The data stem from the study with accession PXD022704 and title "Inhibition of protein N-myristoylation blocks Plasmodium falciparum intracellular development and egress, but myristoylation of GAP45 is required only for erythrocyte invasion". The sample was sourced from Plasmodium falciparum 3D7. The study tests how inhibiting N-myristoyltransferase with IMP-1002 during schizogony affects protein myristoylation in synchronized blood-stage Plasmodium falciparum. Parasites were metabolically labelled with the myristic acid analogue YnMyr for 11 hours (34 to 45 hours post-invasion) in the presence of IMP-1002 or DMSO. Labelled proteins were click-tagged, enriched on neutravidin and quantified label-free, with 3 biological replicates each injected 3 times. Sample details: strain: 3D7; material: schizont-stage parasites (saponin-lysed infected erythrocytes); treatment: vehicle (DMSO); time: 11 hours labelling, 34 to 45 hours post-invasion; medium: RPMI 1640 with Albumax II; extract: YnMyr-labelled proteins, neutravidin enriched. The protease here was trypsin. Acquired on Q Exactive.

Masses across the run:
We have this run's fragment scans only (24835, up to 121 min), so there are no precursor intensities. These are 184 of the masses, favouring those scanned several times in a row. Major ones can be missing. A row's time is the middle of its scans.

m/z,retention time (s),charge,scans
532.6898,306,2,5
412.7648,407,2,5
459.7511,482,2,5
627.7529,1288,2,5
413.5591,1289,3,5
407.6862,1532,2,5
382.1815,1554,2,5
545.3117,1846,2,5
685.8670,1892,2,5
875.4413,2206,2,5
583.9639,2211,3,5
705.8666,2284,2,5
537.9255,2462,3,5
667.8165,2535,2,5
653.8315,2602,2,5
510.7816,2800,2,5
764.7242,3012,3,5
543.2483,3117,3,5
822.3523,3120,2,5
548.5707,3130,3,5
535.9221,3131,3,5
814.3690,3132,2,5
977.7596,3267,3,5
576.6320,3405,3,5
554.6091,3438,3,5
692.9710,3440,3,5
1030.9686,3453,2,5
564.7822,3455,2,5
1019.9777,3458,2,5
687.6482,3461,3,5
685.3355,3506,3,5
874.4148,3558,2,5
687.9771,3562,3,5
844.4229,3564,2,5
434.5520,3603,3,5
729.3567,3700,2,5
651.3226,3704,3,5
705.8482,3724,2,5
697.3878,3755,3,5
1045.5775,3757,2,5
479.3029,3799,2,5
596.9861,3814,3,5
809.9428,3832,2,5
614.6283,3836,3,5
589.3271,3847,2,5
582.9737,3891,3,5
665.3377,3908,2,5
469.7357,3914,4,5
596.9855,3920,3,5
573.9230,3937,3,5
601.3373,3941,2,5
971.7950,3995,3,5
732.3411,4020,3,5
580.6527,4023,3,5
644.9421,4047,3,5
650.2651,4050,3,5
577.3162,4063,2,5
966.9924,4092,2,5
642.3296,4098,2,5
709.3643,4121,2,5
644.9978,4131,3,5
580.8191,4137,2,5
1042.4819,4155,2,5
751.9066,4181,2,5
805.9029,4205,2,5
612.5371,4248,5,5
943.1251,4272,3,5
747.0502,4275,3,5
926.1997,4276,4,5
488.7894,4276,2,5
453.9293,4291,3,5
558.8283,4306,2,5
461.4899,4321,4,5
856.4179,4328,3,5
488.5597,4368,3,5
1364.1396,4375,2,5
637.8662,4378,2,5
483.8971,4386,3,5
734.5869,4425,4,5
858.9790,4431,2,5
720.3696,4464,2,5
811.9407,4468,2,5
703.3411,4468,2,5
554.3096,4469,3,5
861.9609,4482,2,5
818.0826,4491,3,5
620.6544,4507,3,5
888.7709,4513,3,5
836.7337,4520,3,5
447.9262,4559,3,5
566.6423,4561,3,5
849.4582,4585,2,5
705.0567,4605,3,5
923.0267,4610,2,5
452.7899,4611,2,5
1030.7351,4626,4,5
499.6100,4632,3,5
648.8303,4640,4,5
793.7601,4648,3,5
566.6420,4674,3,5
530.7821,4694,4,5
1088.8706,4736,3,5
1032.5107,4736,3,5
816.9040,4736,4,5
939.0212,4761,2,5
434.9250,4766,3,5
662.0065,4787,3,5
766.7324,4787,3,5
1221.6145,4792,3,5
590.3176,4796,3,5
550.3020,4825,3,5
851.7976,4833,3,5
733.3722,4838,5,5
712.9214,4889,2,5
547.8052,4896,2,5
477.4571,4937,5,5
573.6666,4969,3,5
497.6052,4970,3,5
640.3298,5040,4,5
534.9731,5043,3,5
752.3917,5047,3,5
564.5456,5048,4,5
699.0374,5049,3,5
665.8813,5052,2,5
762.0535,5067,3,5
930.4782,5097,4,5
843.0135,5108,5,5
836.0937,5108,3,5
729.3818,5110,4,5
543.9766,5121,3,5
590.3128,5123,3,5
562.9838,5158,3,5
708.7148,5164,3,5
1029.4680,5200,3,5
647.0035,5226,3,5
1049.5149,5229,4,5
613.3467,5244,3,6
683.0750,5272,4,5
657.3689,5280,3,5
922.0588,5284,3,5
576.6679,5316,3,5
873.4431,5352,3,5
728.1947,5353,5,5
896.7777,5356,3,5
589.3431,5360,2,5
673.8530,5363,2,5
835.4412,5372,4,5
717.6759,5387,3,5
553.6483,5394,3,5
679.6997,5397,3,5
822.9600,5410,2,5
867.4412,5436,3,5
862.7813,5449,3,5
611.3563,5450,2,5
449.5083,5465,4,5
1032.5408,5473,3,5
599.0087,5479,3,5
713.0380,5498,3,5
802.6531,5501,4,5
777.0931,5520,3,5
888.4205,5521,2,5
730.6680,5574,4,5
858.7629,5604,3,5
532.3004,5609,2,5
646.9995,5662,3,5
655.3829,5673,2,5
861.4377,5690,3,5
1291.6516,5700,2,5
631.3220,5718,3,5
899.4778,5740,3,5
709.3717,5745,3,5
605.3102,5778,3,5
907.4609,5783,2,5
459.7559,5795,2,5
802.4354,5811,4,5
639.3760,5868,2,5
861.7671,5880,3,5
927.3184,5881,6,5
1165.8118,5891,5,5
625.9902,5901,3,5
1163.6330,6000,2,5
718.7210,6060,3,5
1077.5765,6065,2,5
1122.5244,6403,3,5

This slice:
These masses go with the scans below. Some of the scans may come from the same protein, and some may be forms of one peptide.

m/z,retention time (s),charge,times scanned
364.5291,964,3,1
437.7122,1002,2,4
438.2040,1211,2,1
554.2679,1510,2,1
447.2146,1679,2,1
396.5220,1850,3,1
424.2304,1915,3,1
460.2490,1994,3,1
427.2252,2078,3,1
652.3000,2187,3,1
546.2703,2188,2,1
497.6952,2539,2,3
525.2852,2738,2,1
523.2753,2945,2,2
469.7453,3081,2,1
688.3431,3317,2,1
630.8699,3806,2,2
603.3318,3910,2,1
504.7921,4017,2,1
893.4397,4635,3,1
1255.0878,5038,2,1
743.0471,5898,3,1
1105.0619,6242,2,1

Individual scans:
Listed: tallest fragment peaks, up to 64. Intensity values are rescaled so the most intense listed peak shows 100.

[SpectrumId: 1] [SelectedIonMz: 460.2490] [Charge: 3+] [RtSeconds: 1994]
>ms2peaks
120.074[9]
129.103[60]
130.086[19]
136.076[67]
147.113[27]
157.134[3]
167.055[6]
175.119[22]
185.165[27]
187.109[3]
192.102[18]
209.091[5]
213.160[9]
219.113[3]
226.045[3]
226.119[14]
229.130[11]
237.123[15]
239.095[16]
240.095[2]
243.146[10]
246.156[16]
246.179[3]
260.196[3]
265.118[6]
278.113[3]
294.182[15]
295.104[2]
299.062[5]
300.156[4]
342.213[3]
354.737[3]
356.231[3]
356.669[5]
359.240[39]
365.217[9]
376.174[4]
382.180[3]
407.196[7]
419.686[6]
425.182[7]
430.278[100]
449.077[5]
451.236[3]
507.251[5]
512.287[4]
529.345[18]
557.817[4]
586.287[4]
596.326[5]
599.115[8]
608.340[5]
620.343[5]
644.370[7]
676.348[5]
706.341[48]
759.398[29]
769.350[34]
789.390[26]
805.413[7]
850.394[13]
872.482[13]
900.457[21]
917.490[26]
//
Best candidate: YTNKIDDVAIAR
Conf.: 99%
Peaks accounted for: 430.278 y(4)+; 136.076 Y immonium; 359.240 y(3)+; 759.398 y(7)+; 175.119 y(1)+; 529.345 y(5)+; 246.156 y(2)+; 237.123 a(2)+; 872.482 y(8)+; 850.394 b(7)+; 229.130 y(2)-NH3+; 243.146 NK internal; 644.370 y(6)+; 265.118 b(2)+; 608.340 y(11)++; 507.251 b(4)+; 620.343 b(5)+; 557.817 y(10)++; 342.213 y(3)-NH3+; 356.231 NKI internal

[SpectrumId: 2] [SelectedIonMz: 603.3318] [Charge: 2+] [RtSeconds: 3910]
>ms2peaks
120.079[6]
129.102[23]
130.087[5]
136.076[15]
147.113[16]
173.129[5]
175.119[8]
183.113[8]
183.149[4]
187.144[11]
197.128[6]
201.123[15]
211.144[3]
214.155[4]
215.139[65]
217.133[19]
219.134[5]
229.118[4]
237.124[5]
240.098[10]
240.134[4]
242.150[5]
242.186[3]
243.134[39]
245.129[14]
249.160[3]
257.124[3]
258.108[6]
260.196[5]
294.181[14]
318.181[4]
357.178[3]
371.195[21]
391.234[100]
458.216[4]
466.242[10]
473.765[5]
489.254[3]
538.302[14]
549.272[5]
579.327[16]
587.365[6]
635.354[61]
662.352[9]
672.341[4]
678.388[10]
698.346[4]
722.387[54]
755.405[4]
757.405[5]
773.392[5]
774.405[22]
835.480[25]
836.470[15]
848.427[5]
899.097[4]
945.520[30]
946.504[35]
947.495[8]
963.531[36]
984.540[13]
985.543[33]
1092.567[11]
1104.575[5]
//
Best candidate: IEQLSPFPFK
Conf.: 99%
Peaks accounted for: 391.234 y(3)+; 215.139 a(2)+; 635.354 y(5)+; 722.387 y(6)+; 243.134 b(2)+; 963.531 y(8)+; 946.504 y(8)-NH3+; 945.520 y(8)-H2O+; 129.102 y(1)-H2O+; 371.195 b(3)+; 217.133 PF-CO internal; 147.113 y(1)+; 201.123 LS internal; 538.302 y(4)+; 245.129 PF internal; 294.181 y(2)+; 1092.567 y(9)+; 240.098 EQ-H2O internal; 183.113 LS-H2O internal; 258.108 EQ internal; 120.079 F immonium; 130.087 y(1)-NH3+; 242.150 QL internal; 173.129 LS-CO internal; 214.155 QL-CO internal; 318.181 y(5)++

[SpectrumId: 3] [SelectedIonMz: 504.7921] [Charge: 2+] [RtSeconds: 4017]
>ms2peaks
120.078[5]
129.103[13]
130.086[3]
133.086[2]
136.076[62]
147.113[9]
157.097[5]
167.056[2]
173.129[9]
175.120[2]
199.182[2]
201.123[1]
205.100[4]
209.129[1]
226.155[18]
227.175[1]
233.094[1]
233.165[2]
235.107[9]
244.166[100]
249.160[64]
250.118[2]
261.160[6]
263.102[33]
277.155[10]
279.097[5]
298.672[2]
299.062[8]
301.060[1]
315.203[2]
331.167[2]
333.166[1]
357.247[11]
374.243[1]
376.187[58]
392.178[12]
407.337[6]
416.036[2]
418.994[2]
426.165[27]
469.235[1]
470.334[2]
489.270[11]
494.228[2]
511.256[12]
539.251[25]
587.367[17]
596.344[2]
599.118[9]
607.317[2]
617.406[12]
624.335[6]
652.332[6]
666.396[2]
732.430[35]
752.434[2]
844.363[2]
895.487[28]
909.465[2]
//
Best candidate: IYDFLIPK
Conf.: 99%
Peaks accounted for: 244.166 y(2)+; 249.160 a(2)+; 136.076 Y immonium; 376.187 DFL internal; 732.430 y(6)+; 263.102 DF internal; 895.487 y(7)+; 426.165 YDF internal; 539.251 b(4)+; 226.155 y(2)-H2O+; 129.103 y(1)-H2O+; 392.178 b(3)+; 511.256 a(4)+; 617.406 y(5)+; 357.247 y(3)+; 489.270 DFLI internal; 277.155 b(2)+; 147.113 y(1)+; 235.107 DF-CO internal; 652.332 b(5)+; 261.160 FL internal; 624.335 a(5)+; 279.097 YD internal; 120.078 F immonium; 130.086 y(1)-NH3+; 470.334 y(4)+; 199.182 LI-CO internal; 233.165 FL-CO internal; 227.175 LI internal; 374.243 FLI internal

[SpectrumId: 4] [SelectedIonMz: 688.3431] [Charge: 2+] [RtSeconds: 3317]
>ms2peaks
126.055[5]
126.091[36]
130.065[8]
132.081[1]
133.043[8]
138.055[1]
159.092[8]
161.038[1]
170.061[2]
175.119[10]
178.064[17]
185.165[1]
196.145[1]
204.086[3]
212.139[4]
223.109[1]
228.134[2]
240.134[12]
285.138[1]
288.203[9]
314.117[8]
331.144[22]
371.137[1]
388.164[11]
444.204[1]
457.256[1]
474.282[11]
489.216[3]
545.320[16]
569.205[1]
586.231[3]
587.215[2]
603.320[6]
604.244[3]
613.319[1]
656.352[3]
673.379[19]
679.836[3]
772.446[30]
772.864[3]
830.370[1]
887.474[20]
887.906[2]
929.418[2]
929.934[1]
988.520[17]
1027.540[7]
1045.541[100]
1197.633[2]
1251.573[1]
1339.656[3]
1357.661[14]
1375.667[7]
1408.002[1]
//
Best candidate: C(+57.02)K(+42.01)GTDVQAWIR
Conf.: 90%
Peaks accounted for: 1045.541 y(9)+; 126.091 K(ac)-NH3 immonium; 772.446 y(6)+; 331.144 b(2)+; 887.474 y(7)+; 673.379 y(5)+; 988.520 y(8)+; 545.320 y(4)+; 474.282 y(3)+; 388.164 b(3)+; 175.119 y(1)+; 288.203 y(2)+; 314.117 b(2)-NH3+; 133.043 a(1)+; 159.092 W immonium; 1027.540 y(9)-H2O+; 679.836 prec-NH3++; 604.244 b(5)+; 656.352 y(5)-NH3+; 489.216 b(4)+; 586.231 b(5)-H2O+; 1197.633 y(10)-H2O+; 228.134 K(+42.01)G internal; 587.215 b(5)-NH3+; 371.137 b(3)-NH3+; 457.256 y(3)-NH3+

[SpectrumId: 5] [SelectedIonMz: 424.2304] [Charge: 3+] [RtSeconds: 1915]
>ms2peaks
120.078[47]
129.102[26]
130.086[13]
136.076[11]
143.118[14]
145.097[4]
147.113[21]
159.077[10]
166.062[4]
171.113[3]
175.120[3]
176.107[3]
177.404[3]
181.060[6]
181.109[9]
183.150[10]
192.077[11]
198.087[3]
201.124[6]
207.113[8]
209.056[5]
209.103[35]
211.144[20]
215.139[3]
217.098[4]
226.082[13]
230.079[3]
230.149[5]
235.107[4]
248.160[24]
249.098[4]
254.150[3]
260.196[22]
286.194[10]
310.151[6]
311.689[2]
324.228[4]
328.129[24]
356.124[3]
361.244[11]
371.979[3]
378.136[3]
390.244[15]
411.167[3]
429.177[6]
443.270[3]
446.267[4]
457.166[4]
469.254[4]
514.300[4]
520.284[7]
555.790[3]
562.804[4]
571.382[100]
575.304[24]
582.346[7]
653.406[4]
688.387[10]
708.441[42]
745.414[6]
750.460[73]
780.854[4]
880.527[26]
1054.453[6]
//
Best candidate: ENFTAHPIITK
Conf.: 99%
Peaks accounted for: 571.382 y(5)+; 708.441 y(6)+; 209.103 AH internal; 880.527 y(8)+; 129.102 y(1)-H2O+; 248.160 y(2)+; 147.113 y(1)+; 211.144 PI internal; 390.244 y(7)++; 226.082 b(2)-H2O+; 130.086 y(1)-NH3+; 361.244 y(3)+; 183.150 PI-CO internal; 286.194 y(5)++; 181.109 AH-CO internal; 310.151 TAH internal; 230.149 y(2)-H2O+; 324.228 PII internal; 514.300 y(9)++; 562.804 y(10)-NH3++; 215.139 IT internal

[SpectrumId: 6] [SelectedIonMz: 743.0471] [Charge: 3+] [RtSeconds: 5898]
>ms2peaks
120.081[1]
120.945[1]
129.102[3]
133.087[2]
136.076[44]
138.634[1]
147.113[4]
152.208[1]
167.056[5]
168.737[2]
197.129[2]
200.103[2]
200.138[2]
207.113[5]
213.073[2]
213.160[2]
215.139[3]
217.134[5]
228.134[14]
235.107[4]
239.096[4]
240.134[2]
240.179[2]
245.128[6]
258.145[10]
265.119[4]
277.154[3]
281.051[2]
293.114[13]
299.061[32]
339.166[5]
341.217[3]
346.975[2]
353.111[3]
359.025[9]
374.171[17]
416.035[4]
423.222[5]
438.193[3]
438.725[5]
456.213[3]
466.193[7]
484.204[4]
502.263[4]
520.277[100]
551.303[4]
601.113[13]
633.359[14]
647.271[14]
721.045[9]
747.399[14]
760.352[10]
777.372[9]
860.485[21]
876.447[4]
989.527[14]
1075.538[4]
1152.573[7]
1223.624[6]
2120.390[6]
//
Best candidate: NN(+0.98)GTLYLVQAYELNLPFEK
Conf.: 95%
Peaks accounted for: 520.277 y(4)+; 136.076 Y immonium; 860.485 y(7)+; 374.171 PFE internal; 747.399 y(6)+; 989.527 y(8)+; 228.134 VQ internal; 647.271 b(6)-NH3+; 633.359 y(5)+; 293.114 YE internal; 760.352 b(7)-NH3+; 258.145 y(2)-H2O+; 777.372 b(7)+; 1152.573 y(9)+; 245.128 PF internal; 1223.624 y(10)+; 423.222 y(3)+; 207.113 AY-CO internal; 217.134 PF-CO internal; 235.107 AY internal; 265.119 YE-CO internal; 502.263 y(4)-H2O+; 147.113 y(1)+; 876.447 b(8)+; 484.204 b(5)-NH3+; 1075.538 b(10)+; 129.102 y(1)-H2O+; 341.217 LVQ internal; 277.154 LY internal; 215.139 TL internal; 200.103 QA internal; 197.129 TL-H2O internal; 200.138 VQ-CO internal; 213.160 LV internal; 120.081 F immonium

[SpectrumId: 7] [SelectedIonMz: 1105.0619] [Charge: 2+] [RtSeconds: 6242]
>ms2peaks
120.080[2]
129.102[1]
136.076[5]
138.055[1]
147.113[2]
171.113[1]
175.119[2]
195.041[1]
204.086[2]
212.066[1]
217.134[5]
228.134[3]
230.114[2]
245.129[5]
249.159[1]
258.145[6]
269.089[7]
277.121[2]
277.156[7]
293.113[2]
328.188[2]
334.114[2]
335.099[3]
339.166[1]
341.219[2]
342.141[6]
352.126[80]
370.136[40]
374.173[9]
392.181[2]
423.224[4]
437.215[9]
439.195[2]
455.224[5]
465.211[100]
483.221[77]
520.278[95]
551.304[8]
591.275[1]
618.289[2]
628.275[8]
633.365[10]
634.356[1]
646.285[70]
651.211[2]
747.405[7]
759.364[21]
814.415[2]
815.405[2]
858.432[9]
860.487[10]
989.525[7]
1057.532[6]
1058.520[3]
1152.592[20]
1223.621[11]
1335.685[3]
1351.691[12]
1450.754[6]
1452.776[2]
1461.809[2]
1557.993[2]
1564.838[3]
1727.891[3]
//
Best candidate: N(-17.03)NGTLYLVQAYELNLPFEK
Conf.: 35%
Competing matches: NN(-17.03)GTLYLVQAYELNLPFEK 35%
These differ only in where the modification sits.
Peaks accounted for (first sequence): 465.211 b(5)-H2O+; 520.278 y(4)+; 352.126 b(4)-H2O+; 483.221 b(5)+; 646.285 b(6)+; 370.136 b(4)+; 759.364 b(7)+; 1152.592 y(9)+; 1351.691 y(11)+; 1223.621 y(10)+; 633.365 y(5)+; 860.487 y(7)+; 374.173 PFE internal; 858.432 b(8)+; 628.275 b(6)-H2O+; 269.089 b(3)+; 277.156 LY internal; 747.405 y(6)+; 989.525 y(8)+; 1450.754 y(12)+; 258.145 y(2)-H2O+; 342.141 a(4)+; 1057.532 b(10)+; 245.129 PF internal; 217.134 PF-CO internal; 136.076 Y immonium; 455.224 a(5)+; 423.224 y(3)+; 228.134 VQ internal; 147.113 y(1)+; 293.113 YE internal; 120.080 F immonium; 618.289 a(6)+; 277.121 FE internal; 341.219 LVQ internal; 249.159 LY-CO internal; 129.102 y(1)-H2O+; 212.066 b(2)+; 195.041 b(2)-NH3+

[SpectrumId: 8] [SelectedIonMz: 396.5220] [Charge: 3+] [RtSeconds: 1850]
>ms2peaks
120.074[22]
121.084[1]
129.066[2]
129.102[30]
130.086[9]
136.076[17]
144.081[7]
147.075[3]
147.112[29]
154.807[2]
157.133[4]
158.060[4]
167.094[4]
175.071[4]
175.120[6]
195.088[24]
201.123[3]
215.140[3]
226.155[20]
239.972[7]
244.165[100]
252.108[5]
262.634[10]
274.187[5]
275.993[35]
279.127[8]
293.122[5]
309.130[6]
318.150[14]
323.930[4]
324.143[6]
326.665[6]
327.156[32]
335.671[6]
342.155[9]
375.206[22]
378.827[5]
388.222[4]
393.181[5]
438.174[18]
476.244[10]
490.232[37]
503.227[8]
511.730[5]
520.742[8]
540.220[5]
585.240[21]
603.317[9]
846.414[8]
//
Best candidate: FGHNELDMPK
Conf.: 99%
Peaks accounted for: 244.165 y(2)+; 490.232 y(4)+; 129.102 y(1)-H2O+; 147.112 y(1)+; 195.088 GH internal; 375.206 y(3)+; 585.240 b(5)+; 226.155 y(2)-H2O+; 438.174 GHNE internal; 130.086 y(1)-NH3+; 603.317 y(5)+; 342.155 b(3)+; 520.742 y(9)++; 309.130 GHN internal; 324.143 b(3)-H2O+; 293.122 b(5)++; 252.108 HN internal; 167.094 GH-CO internal

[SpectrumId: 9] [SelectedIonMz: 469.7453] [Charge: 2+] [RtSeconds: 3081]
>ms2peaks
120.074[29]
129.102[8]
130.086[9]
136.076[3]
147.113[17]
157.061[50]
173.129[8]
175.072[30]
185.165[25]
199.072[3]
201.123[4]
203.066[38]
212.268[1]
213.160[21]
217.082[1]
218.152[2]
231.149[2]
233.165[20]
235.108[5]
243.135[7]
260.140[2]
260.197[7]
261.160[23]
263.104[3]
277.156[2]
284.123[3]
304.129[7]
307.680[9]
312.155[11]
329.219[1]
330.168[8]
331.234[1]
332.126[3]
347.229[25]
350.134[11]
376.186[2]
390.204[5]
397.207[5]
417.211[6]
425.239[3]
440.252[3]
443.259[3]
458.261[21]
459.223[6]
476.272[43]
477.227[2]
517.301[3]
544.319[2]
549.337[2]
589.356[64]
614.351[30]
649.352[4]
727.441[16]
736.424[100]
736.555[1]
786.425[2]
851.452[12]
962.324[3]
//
Best candidate: SDFLESIK
Conf.: 99%
Peaks accounted for: 736.424 y(6)+; 589.356 y(5)+; 476.272 y(4)+; 203.066 b(2)+; 175.072 a(2)+; 347.229 y(3)+; 261.160 FL internal; 458.261 y(4)-H2O+; 233.165 FL-CO internal; 147.113 y(1)+; 851.452 y(7)+; 312.155 LES-H2O internal; 350.134 b(3)+; 130.086 y(1)-NH3+; 129.102 y(1)-H2O+; 330.168 LES internal; 173.129 SI-CO internal; 260.197 y(2)+; 243.135 LE internal; 390.204 FLE internal; 235.108 DF-CO internal; 201.123 SI internal; 332.126 b(3)-H2O+; 199.072 ES-H2O internal; 263.104 DF internal; 376.186 DFL internal; 217.082 ES internal; 329.219 y(3)-H2O+

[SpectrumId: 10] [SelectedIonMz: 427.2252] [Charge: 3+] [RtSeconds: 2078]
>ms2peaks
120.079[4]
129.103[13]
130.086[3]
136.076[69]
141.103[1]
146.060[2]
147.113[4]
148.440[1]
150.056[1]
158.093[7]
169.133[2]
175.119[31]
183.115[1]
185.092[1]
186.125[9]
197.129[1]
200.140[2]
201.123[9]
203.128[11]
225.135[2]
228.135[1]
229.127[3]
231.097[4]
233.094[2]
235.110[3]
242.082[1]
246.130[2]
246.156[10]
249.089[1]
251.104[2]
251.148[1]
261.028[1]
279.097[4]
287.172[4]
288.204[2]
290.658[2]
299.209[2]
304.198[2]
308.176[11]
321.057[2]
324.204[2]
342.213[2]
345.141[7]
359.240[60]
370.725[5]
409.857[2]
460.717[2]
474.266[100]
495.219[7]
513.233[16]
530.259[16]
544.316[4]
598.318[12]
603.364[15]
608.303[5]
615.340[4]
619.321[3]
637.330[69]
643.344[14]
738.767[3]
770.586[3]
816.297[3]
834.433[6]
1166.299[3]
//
Best candidate: GKTENIYDLAR
Conf.: 99%
Peaks accounted for: 474.266 y(4)+; 136.076 Y immonium; 637.330 y(5)+; 359.240 y(3)+; 175.119 y(1)+; 530.259 b(5)+; 513.233 b(5)-NH3+; 643.344 b(6)+; 246.156 y(2)+; 186.125 b(2)+; 345.141 TEN internal; 158.093 y(1)-NH3+; 231.097 TE internal; 279.097 YD internal; 287.172 b(3)+; 229.127 y(2)-NH3+; 619.321 y(5)-H2O+; 342.213 y(3)-NH3+; 251.104 YD-CO internal; 200.140 NI-CO internal; 228.135 NI internal

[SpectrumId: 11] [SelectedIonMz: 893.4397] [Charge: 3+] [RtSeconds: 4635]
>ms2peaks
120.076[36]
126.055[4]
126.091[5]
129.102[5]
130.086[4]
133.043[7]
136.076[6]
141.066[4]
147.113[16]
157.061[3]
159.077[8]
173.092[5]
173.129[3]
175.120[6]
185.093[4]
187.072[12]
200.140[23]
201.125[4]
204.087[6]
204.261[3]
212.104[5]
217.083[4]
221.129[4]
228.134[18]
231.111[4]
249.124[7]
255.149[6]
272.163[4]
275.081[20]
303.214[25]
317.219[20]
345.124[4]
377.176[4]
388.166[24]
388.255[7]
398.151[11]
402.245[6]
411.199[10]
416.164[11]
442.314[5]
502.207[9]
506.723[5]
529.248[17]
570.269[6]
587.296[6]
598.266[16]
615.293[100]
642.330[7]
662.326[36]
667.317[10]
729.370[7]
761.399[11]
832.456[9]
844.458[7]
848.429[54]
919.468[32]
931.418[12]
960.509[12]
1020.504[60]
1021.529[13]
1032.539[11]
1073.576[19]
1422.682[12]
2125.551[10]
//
Best candidate: NLC(+57.02)NIPC(+57.02)SALLSSDITASVNC(+57.02)AK(+42.01)K
Conf.: 90%
Peaks accounted for: 615.293 b(5)+; 1020.504 y(9)+; 848.429 y(7)+; 662.326 y(5)+; 919.468 y(8)+; 388.166 b(3)+; 200.140 a(2)+; 275.081 C(+57.02)N internal; 317.219 y(2)+; 228.134 b(2)+; 147.113 y(1)+; 598.266 b(5)-NH3+; 1422.682 y(13)+; 761.399 y(6)+; 502.207 b(4)+; 159.077 SA internal; 133.043 C(cam) immonium; 642.330 PC(+57.02)SALL internal; 388.255 y(3)+; 587.296 a(5)+; 126.091 K(ac)-NH3 immonium; 173.092 TA internal; 129.102 y(1)-H2O+; 272.163 SAL internal; 345.124 PC(+57.02)S internal; 130.086 y(1)-NH3+; 201.125 LS internal; 141.066 SA-H2O internal; 173.129 LS-CO internal

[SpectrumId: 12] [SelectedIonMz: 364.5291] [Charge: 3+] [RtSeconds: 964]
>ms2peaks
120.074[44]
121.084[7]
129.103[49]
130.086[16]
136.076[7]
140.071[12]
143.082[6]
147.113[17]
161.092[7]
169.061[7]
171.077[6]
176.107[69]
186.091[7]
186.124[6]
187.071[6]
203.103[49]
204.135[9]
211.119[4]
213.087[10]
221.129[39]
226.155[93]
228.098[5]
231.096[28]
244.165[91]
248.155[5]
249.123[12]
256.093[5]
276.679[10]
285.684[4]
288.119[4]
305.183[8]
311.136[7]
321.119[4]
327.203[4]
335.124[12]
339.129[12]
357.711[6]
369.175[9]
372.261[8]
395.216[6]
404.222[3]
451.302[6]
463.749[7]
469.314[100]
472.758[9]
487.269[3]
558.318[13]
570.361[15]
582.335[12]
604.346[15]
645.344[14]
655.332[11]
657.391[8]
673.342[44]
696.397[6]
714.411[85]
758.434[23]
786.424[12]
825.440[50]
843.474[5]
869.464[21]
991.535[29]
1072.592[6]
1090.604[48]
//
Best candidate: FTEGSTPKPK
Conf.: 99%
Peaks accounted for: 469.314 y(4)+; 226.155 y(2)-H2O+; 244.165 y(2)+; 714.411 y(7)+; 825.440 y(8)-H2O+; 129.103 y(1)-H2O+; 221.129 a(2)+; 147.113 y(1)+; 130.086 y(1)-NH3+; 570.361 y(5)+; 249.123 b(2)+; 276.679 y(5)-H2O++; 472.758 y(9)++; 372.261 y(3)+; 657.391 y(6)+; 463.749 y(9)-H2O++; 357.711 y(7)++; 696.397 y(7)-H2O+; 451.302 y(4)-H2O+; 288.119 TEG internal; 327.203 TPK internal; 285.684 y(5)++

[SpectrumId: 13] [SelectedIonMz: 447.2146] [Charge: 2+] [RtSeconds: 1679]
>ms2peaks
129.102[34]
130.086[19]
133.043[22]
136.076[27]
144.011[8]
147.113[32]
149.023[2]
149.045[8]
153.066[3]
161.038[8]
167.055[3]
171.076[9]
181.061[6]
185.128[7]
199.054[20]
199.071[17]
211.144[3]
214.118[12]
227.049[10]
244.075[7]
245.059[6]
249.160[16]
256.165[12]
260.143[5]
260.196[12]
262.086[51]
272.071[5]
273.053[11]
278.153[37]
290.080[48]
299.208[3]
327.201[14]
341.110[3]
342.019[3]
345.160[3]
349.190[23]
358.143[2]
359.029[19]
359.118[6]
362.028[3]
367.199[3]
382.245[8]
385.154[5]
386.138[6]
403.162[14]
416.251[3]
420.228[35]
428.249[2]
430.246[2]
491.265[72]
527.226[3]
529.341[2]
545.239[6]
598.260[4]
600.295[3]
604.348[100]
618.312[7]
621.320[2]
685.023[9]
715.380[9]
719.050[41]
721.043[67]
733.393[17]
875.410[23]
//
Best candidate: C(+57.02)ELAAAMK
Conf.: 99%
Peaks accounted for: 604.348 y(6)+; 491.265 y(5)+; 262.086 a(2)+; 290.080 b(2)+; 278.153 y(2)+; 420.228 y(4)+; 129.102 y(1)-H2O+; 147.113 y(1)+; 349.190 y(3)+; 133.043 a(1)+; 130.086 y(1)-NH3+; 733.393 y(7)+; 403.162 b(3)+; 327.201 LAAA internal; 214.118 AAA internal; 256.165 LAA internal; 715.380 y(7)-H2O+; 185.128 LA internal; 545.239 b(5)+; 385.154 b(3)-H2O+; 260.143 y(2)-H2O+; 272.071 b(2)-H2O+; 598.260 b(6)-H2O+; 527.226 b(5)-H2O+; 367.199 y(7)++; 345.160 AAAM internal

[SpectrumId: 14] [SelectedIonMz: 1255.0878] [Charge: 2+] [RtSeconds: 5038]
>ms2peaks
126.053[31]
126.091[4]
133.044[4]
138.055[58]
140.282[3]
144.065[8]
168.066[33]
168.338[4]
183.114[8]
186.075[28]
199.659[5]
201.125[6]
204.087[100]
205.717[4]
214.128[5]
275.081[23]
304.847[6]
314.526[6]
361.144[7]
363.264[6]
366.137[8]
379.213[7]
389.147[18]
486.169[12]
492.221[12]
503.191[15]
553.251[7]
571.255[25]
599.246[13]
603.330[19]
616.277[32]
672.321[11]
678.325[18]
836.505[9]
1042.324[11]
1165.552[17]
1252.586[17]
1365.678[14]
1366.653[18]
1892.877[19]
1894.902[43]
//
Best candidate: N(+0.98)LC(+57.02)NIPC(+57.02)SALLSSDITASVNC(+57.02)AK
Conf.: 80%
Competing matches: NLC(+57.02)N(+0.98)IPC(+57.02)SALLSSDITASVNC(+57.02)AK 5%
These differ only in where the modification sits.
Peaks accounted for (first sequence): 616.277 b(5)+; 678.325 y(6)+; 389.147 b(3)+; 1252.586 y(12)+; 1165.552 y(11)+; 503.191 b(4)+; 1365.678 y(13)+; 599.246 b(5)-NH3+; 486.169 b(4)-NH3+; 492.221 y(4)+; 201.125 a(2)+; 133.044 C(cam) immonium

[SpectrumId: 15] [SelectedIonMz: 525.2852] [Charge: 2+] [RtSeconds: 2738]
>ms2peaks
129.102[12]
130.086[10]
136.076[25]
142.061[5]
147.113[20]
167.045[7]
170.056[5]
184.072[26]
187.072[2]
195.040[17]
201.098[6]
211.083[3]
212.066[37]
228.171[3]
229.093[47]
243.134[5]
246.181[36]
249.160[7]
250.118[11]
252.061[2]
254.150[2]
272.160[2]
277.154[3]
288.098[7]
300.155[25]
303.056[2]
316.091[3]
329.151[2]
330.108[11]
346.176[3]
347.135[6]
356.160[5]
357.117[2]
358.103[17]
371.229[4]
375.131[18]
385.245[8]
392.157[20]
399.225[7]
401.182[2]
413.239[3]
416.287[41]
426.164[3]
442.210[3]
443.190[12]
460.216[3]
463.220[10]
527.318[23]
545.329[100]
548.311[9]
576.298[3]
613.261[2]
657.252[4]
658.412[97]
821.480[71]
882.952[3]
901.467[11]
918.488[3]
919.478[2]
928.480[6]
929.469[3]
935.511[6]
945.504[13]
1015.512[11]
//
Best candidate: NNYIEGIVK
Conf.: 99%
Peaks accounted for: 545.329 y(5)+; 658.412 y(6)+; 821.480 y(7)+; 229.093 b(2)+; 416.287 y(4)+; 212.066 b(2)-NH3+; 246.181 y(2)+; 300.155 IEG internal; 136.076 Y immonium; 527.318 y(5)-H2O+; 147.113 y(1)+; 392.157 b(3)+; 375.131 b(3)-NH3+; 129.102 y(1)-H2O+; 463.220 YIEG internal; 130.086 y(1)-NH3+; 249.160 YI-CO internal; 399.225 EGIV internal; 201.098 a(2)+; 935.511 y(8)+; 243.134 IE internal; 918.488 y(8)-NH3+; 228.171 y(2)-H2O+; 413.239 IEGI internal; 277.154 YI internal; 211.083 b(2)-H2O+; 187.072 EG internal

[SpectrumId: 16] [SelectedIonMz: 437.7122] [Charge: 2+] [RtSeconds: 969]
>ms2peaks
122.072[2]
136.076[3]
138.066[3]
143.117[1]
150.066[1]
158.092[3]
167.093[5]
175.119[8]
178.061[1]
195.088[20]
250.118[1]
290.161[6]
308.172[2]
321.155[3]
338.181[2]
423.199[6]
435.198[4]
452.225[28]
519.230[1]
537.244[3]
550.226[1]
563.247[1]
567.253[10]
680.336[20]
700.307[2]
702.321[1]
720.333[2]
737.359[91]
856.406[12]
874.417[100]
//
Best candidate: HGLDNYR
Conf.: 99%
Peaks accounted for: 874.417 prec+; 737.359 y(6)+; 452.225 y(3)+; 195.088 b(2)+; 680.336 y(5)+; 567.253 y(4)+; 175.119 y(1)+; 290.161 b(3)-H2O+; 423.199 b(4)+; 167.093 a(2)+; 435.198 y(3)-NH3+; 537.244 b(5)+; 158.092 y(1)-NH3+; 136.076 Y immonium; 321.155 y(2)-NH3+; 720.333 y(6)-NH3+; 308.172 b(3)+; 700.307 b(6)+; 338.181 y(2)+; 550.226 y(4)-NH3+; 519.230 b(5)-H2O+

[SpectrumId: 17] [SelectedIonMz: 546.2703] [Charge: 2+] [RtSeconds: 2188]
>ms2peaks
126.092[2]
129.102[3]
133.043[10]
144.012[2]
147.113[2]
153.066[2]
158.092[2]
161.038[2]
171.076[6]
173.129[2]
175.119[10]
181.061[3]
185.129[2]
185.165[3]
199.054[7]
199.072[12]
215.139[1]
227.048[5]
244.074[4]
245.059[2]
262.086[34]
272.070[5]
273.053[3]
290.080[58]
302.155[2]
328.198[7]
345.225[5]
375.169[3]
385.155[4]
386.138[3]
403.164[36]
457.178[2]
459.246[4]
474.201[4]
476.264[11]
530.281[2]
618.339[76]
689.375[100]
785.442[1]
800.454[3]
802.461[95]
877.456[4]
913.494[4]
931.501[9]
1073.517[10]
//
Against scan 13, the neutral mass is about 198.11 Da heavier. The peaks in common include scan 13's b(2)+ and b(3)+. Shifted by that mass: that scan's y(1)+ to 345.225 (y(2)+ here), y(2)+ to 476.264 (y(3)+ here), y(4)+ to 618.339 (y(5)+ here), y(5)+ to 689.375 (y(6)+ here), y(6)+ to 802.461 (y(7)+ here).
Best candidate: C(+57.02)ELAAAMK(+42.01)R
Conf.: 90%
Peaks accounted for: 689.375 y(6)+; 802.461 y(7)+; 618.339 y(5)+; 290.080 b(2)+; 403.164 b(3)+; 262.086 a(2)+; 476.264 y(3)+; 175.119 y(1)+; 133.043 a(1)+; 931.501 y(8)+; 328.198 y(2)-NH3+; 345.225 y(2)+; 272.070 b(2)-H2O+; 913.494 y(8)-H2O+; 474.201 b(4)+; 385.155 b(3)-H2O+; 375.169 a(3)+; 126.092 K(ac)-NH3 immonium; 185.129 LA internal; 302.155 MK(+42.01) internal; 158.092 y(1)-NH3+

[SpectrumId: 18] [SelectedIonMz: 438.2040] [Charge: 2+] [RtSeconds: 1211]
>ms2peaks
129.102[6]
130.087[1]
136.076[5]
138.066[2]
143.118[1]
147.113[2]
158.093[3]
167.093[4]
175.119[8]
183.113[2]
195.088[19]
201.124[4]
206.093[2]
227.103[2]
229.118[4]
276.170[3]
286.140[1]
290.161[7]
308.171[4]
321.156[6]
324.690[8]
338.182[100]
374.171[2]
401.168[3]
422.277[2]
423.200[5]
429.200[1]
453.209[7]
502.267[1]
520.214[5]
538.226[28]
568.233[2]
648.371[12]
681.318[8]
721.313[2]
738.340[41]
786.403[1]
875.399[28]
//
Compared with scan 16, this peptide measures about 0.98 Da heavier. The peaks in common include that scan's b(2)+, b(3)+, b(4)+, y(1)+ and y(2)+. Moved by the same mass: scan 16's b(5)+ to 538.226, y(3)+ to 453.209, y(4)+ to 568.233, y(5)+ to 681.318, y(6)+ to 738.340.
Best candidate: HGLDN(+0.98)YR
Conf.: 99%
Peaks accounted for: 338.182 y(2)+; 738.340 y(6)+; 538.226 b(5)+; 875.399 prec+; 195.088 b(2)+; 681.318 y(5)+; 175.119 y(1)+; 290.161 b(3)-H2O+; 453.209 y(3)+; 321.156 y(2)-NH3+; 136.076 Y immonium; 520.214 b(5)-H2O+; 423.200 b(4)+; 308.171 b(3)+; 229.118 LD internal; 201.124 LD-CO internal; 167.093 a(2)+; 158.093 y(1)-NH3+; 401.168 GLDN(+0.98) internal; 568.233 y(4)+; 721.313 y(6)-NH3+; 429.200 prec-H2O++; 286.140 GLD internal

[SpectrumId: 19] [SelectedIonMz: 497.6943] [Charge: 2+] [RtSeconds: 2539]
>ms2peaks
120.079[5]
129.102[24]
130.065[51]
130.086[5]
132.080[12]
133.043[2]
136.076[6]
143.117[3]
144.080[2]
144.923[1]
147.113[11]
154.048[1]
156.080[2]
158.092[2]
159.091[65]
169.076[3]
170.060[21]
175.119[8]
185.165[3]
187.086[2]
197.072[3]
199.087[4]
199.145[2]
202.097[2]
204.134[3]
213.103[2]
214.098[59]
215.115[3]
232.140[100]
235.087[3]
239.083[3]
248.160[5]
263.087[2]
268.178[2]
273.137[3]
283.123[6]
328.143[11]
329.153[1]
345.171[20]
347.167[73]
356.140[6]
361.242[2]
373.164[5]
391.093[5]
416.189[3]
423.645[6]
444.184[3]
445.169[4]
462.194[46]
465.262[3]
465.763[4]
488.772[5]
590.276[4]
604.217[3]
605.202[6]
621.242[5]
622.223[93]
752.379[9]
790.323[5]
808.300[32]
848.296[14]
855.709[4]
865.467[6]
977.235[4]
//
Best candidate: WWC(+57.02)N(+0.98)DGR
Conf.: 99%
Peaks accounted for: 232.140 y(2)+; 622.223 y(5)+; 347.167 y(3)+; 159.091 W immonium; 462.194 y(4)+; 808.300 y(6)+; 345.171 a(2)+; 175.119 y(1)+; 605.202 y(5)-NH3+; 373.164 b(2)+; 391.093 C(+57.02)N(+0.98)D internal; 445.169 y(4)-NH3+; 604.217 y(5)-H2O+; 215.115 y(2)-NH3+; 444.184 y(4)-H2O+; 158.092 y(1)-NH3+; 133.043 C(cam) immonium; 329.153 y(3)-H2O+

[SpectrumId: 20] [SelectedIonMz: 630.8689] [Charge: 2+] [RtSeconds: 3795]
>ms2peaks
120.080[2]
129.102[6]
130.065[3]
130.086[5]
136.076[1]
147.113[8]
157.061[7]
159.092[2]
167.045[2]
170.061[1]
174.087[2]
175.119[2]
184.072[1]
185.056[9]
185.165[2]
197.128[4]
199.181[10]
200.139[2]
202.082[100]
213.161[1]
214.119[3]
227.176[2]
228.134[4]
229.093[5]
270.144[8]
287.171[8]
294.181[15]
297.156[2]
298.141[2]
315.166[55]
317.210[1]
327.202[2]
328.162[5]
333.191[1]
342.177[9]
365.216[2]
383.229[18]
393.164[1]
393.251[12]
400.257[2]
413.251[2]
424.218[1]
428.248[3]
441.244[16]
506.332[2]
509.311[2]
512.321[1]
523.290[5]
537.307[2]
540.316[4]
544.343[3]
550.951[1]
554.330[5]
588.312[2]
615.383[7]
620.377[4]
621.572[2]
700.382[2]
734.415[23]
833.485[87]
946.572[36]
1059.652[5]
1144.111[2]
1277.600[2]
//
Best candidate: SNLIVNNIVFK
Conf.: 99%
Peaks accounted for: 202.082 b(2)+; 833.485 y(7)+; 315.166 b(3)+; 946.572 y(8)+; 734.415 y(6)+; 441.244 IVNN internal; 294.181 y(2)+; 393.251 y(3)+; 199.181 LI-CO internal; 342.177 NNI internal; 185.056 b(2)-NH3+; 287.171 a(3)+; 147.113 y(1)+; 129.102 y(1)-H2O+; 328.162 VNN internal; 1059.652 y(9)+; 229.093 NN internal; 130.086 y(1)-NH3+; 228.134 NL internal; 620.377 y(5)+; 214.119 VN internal; 428.248 b(4)+; 297.156 b(3)-H2O+; 327.202 IVN internal; 506.332 y(4)+; 120.080 F immonium; 174.087 a(2)+; 227.176 LI internal; 185.165 IV-CO internal; 200.139 NL-CO internal; 298.141 b(3)-NH3+; 400.257 a(4)+; 509.311 b(5)-H2O+; 213.161 IV internal; 184.072 b(2)-H2O+

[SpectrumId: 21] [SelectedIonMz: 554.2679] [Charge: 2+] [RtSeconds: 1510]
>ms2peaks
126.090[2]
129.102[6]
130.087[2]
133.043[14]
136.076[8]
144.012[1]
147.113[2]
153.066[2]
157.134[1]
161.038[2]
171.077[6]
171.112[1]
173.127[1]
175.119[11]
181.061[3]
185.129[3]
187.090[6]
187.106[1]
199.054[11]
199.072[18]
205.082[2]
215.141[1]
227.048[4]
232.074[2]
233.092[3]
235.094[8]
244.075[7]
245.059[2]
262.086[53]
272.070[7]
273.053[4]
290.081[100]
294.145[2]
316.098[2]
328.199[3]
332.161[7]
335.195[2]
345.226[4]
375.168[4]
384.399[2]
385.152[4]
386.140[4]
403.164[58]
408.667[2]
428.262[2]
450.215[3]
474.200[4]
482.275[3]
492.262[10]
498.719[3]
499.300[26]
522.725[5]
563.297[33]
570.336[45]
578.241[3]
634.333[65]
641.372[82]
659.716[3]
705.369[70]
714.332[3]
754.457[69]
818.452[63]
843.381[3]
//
Compared with scan 17, this peptide measures about 16.00 Da heavier. Recurring here: scan 17's b(2)+, b(3)+, b(4)+, y(1)+ and y(2)+. Shifted by that mass: scan 17's y(3)+ to 492.262, y(5)+ to 634.333, y(6)+ to 705.369, y(7)+ to 818.452.
Best candidate: C(+57.02)ELAAAM(+15.99)K(+42.01)R
Conf.: 90%
Peaks accounted for: 290.081 b(2)+; 641.372 y(6)-CH4SO+; 705.369 y(6)+; 754.457 y(7)-CH4SO+; 634.333 y(5)+; 818.452 y(7)+; 403.164 b(3)+; 262.086 a(2)+; 570.336 y(5)-CH4SO+; 563.297 y(4)+; 499.300 y(4)-CH4SO+; 133.043 a(1)+; 175.119 y(1)+; 492.262 y(3)+; 272.070 b(2)-H2O+; 375.168 a(3)+; 345.226 y(2)+; 474.200 b(4)+; 385.152 b(3)-H2O+; 185.129 LA internal; 328.199 y(2)-NH3+; 428.262 y(3)-CH4SO+; 126.090 K(ac)-NH3 immonium; 157.134 LA-CO internal

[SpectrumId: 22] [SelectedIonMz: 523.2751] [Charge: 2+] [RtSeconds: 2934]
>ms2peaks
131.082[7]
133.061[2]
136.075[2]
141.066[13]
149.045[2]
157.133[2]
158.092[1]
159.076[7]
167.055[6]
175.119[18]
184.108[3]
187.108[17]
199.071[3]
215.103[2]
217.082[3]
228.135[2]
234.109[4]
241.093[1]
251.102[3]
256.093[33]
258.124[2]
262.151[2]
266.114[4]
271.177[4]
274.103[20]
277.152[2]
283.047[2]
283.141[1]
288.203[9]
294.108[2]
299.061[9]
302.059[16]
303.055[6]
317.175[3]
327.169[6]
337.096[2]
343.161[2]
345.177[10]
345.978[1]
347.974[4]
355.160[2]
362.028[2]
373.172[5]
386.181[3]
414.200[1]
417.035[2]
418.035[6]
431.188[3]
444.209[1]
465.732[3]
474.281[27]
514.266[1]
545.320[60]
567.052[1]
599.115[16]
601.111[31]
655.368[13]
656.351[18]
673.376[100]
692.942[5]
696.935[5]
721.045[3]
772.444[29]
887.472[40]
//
Relative to scan 4, the neutral mass is about 330.14 Da lighter. Recurring here: scan 4's y(1)+, y(2)+, y(3)+, y(4)+, y(5)+, y(6)+ and y(7)+. Shifted by that mass: that scan's b(4)+ to 159.076 (b(2)+ here), b(5)+ to 274.103 (b(3)+ here).
Best candidate: GTDVQAWIR
Conf.: 99%
Peaks accounted for: 673.376 y(5)+; 545.320 y(4)+; 887.472 y(7)+; 256.093 b(3)-H2O+; 772.444 y(6)+; 474.281 y(3)+; 274.103 b(3)+; 175.119 y(1)+; 656.351 y(5)-NH3+; 187.108 DV-CO internal; 141.066 b(2)-H2O+; 345.177 a(4)+; 288.203 y(2)+; 159.076 b(2)+; 131.082 a(2)+; 373.172 b(4)+; 271.177 y(2)-NH3+; 199.071 TD-H2O internal; 386.181 QAW internal; 217.082 TD internal; 215.103 DV internal; 228.135 VQ internal; 258.124 AW internal; 343.161 DVQ internal; 355.160 b(4)-H2O+; 514.266 prec-H2O++; 444.209 TDVQ internal; 414.200 DVQA internal; 158.092 y(1)-NH3+

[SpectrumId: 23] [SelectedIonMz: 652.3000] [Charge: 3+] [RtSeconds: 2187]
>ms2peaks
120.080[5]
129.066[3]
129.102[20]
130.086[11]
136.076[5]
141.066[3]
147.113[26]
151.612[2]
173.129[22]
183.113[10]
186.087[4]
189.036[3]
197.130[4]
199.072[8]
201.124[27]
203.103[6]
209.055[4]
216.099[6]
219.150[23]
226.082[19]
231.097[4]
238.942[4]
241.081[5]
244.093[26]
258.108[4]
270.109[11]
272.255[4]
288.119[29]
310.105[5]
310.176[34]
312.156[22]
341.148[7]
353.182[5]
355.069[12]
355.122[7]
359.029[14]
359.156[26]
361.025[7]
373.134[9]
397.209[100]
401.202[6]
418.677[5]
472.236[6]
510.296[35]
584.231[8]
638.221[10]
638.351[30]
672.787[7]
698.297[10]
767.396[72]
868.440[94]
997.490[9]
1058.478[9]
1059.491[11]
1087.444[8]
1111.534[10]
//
Best candidate: ISEAANEENETEQISYK
Conf.: 99%
Peaks accounted for: 397.209 y(3)+; 868.440 y(7)+; 767.396 y(6)+; 510.296 y(4)+; 310.176 y(2)+; 638.351 y(5)+; 288.119 SEA internal; 201.124 b(2)+; 244.093 NE internal; 147.113 y(1)+; 359.156 TEQ internal; 312.156 b(3)-H2O+; 173.129 a(2)+; 129.102 y(1)-H2O+; 226.082 NE-H2O internal; 270.109 SEA-H2O internal; 130.086 y(1)-NH3+; 183.113 b(2)-H2O+; 1111.534 y(9)+; 698.297 b(7)-NH3+; 373.134 NEE internal; 997.490 y(8)+; 1087.444 b(10)+; 341.148 TEQ-H2O internal; 472.236 b(5)+; 216.099 NE-CO internal; 401.202 b(4)+; 203.103 ET-CO internal; 136.076 Y immonium; 258.108 EQ internal; 186.087 AN internal; 231.097 ET internal

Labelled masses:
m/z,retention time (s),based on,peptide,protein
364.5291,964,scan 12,FTEGSTPKPK,Ribosomal protein L37 (C0H4L5)
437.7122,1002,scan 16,HGLDNYR,"LYZ of Gallus gallus, a contaminant"
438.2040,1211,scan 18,HGLDN(+0.98)YR,"LYZ of Gallus gallus, a contaminant"
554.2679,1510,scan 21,C(+57.02)ELAAAM(+15.99)K(+42.01)R,"LYZ of Gallus gallus, a contaminant"
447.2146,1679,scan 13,C(+57.02)ELAAAMK,"LYZ of Gallus gallus, a contaminant"
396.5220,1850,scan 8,FGHNELDMPK,2-oxoglutarate dehydrogenase E1 component (Q8I6S5)
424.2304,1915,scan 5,ENFTAHPIITK,2-oxoglutarate dehydrogenase E1 component (Q8I6S5)
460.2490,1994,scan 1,YTNKIDDVAIAR,2-oxoglutarate dehydrogenase E1 component (Q8I6S5)
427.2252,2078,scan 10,GKTENIYDLAR,2-oxoglutarate dehydrogenase E1 component (Q8I6S5)
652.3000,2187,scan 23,ISEAANEENETEQISYK,"ER membrane protein complex subunit 7, putative (Q8IEL0)"
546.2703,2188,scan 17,C(+57.02)ELAAAMK(+42.01)R,"LYZ of Gallus gallus, a contaminant"
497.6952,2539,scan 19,WWC(+57.02)N(+0.98)DGR,"LYZ of Gallus gallus, a contaminant"
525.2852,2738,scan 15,NNYIEGIVK,"ER membrane protein complex subunit 7, putative (Q8IEL0)"
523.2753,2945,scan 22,GTDVQAWIR,"LYZ of Gallus gallus, a contaminant"
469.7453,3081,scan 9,SDFLESIK,"ER membrane protein complex subunit 7, putative (Q8IEL0)"
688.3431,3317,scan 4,C(+57.02)K(+42.01)GTDVQAWIR,"LYZ of Gallus gallus, a contaminant"
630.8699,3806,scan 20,SNLIVNNIVFK,"ER membrane protein complex subunit 7, putative (Q8IEL0)"
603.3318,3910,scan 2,IEQLSPFPFK,2-oxoglutarate dehydrogenase E1 component (Q8I6S5)
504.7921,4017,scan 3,IYDFLIPK,"ER membrane protein complex subunit 7, putative (Q8IEL0)"
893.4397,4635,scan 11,NLC(+57.02)NIPC(+57.02)SALLSSDITASVNC(+57.02)AK(+42.01)K,"LYZ of Gallus gallus, a contaminant"
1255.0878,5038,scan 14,N(+0.98)LC(+57.02)NIPC(+57.02)SALLSSDITASVNC(+57.02)AK (site uncertain),"LYZ of Gallus gallus, a contaminant"
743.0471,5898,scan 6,NN(+0.98)GTLYLVQAYELNLPFEK,"ER membrane protein complex subunit 7, putative (Q8IEL0)"
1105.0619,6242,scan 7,N(-17.03)NGTLYLVQAYELNLPFEK (only a guess),"ER membrane protein complex subunit 7, putative (Q8IEL0), if the peptide is right"

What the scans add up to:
- Scans 1, 2, 5, 8 and 10: 5 peptides of 2-oxoglutarate dehydrogenase E1 component (PF3D7_0820700, Q8I6S5). These scans cover residues 116-126, 514-523, 625-635 and 913-934 of its 1038 residues.
- Scans 3, 6, 9, 15, 20 and 23: 6 peptides of ER membrane protein complex subunit 7, putative (PF3D7_1310500, Q8IEL0). These scans cover residues 38-46, 108-137, 141-148 and 181-205 of its 205 residues. Scan 7 may belong here too.
- Scans 4, 11, 13, 14, 16, 17, 18, 19, 21 and 22: 8 peptides of Lysozyme C (LYZ, P00698, Gallus gallus), a common contaminant. These scans cover residues 24-39, 80-86, 92-115 and 133-143 of its 147 residues.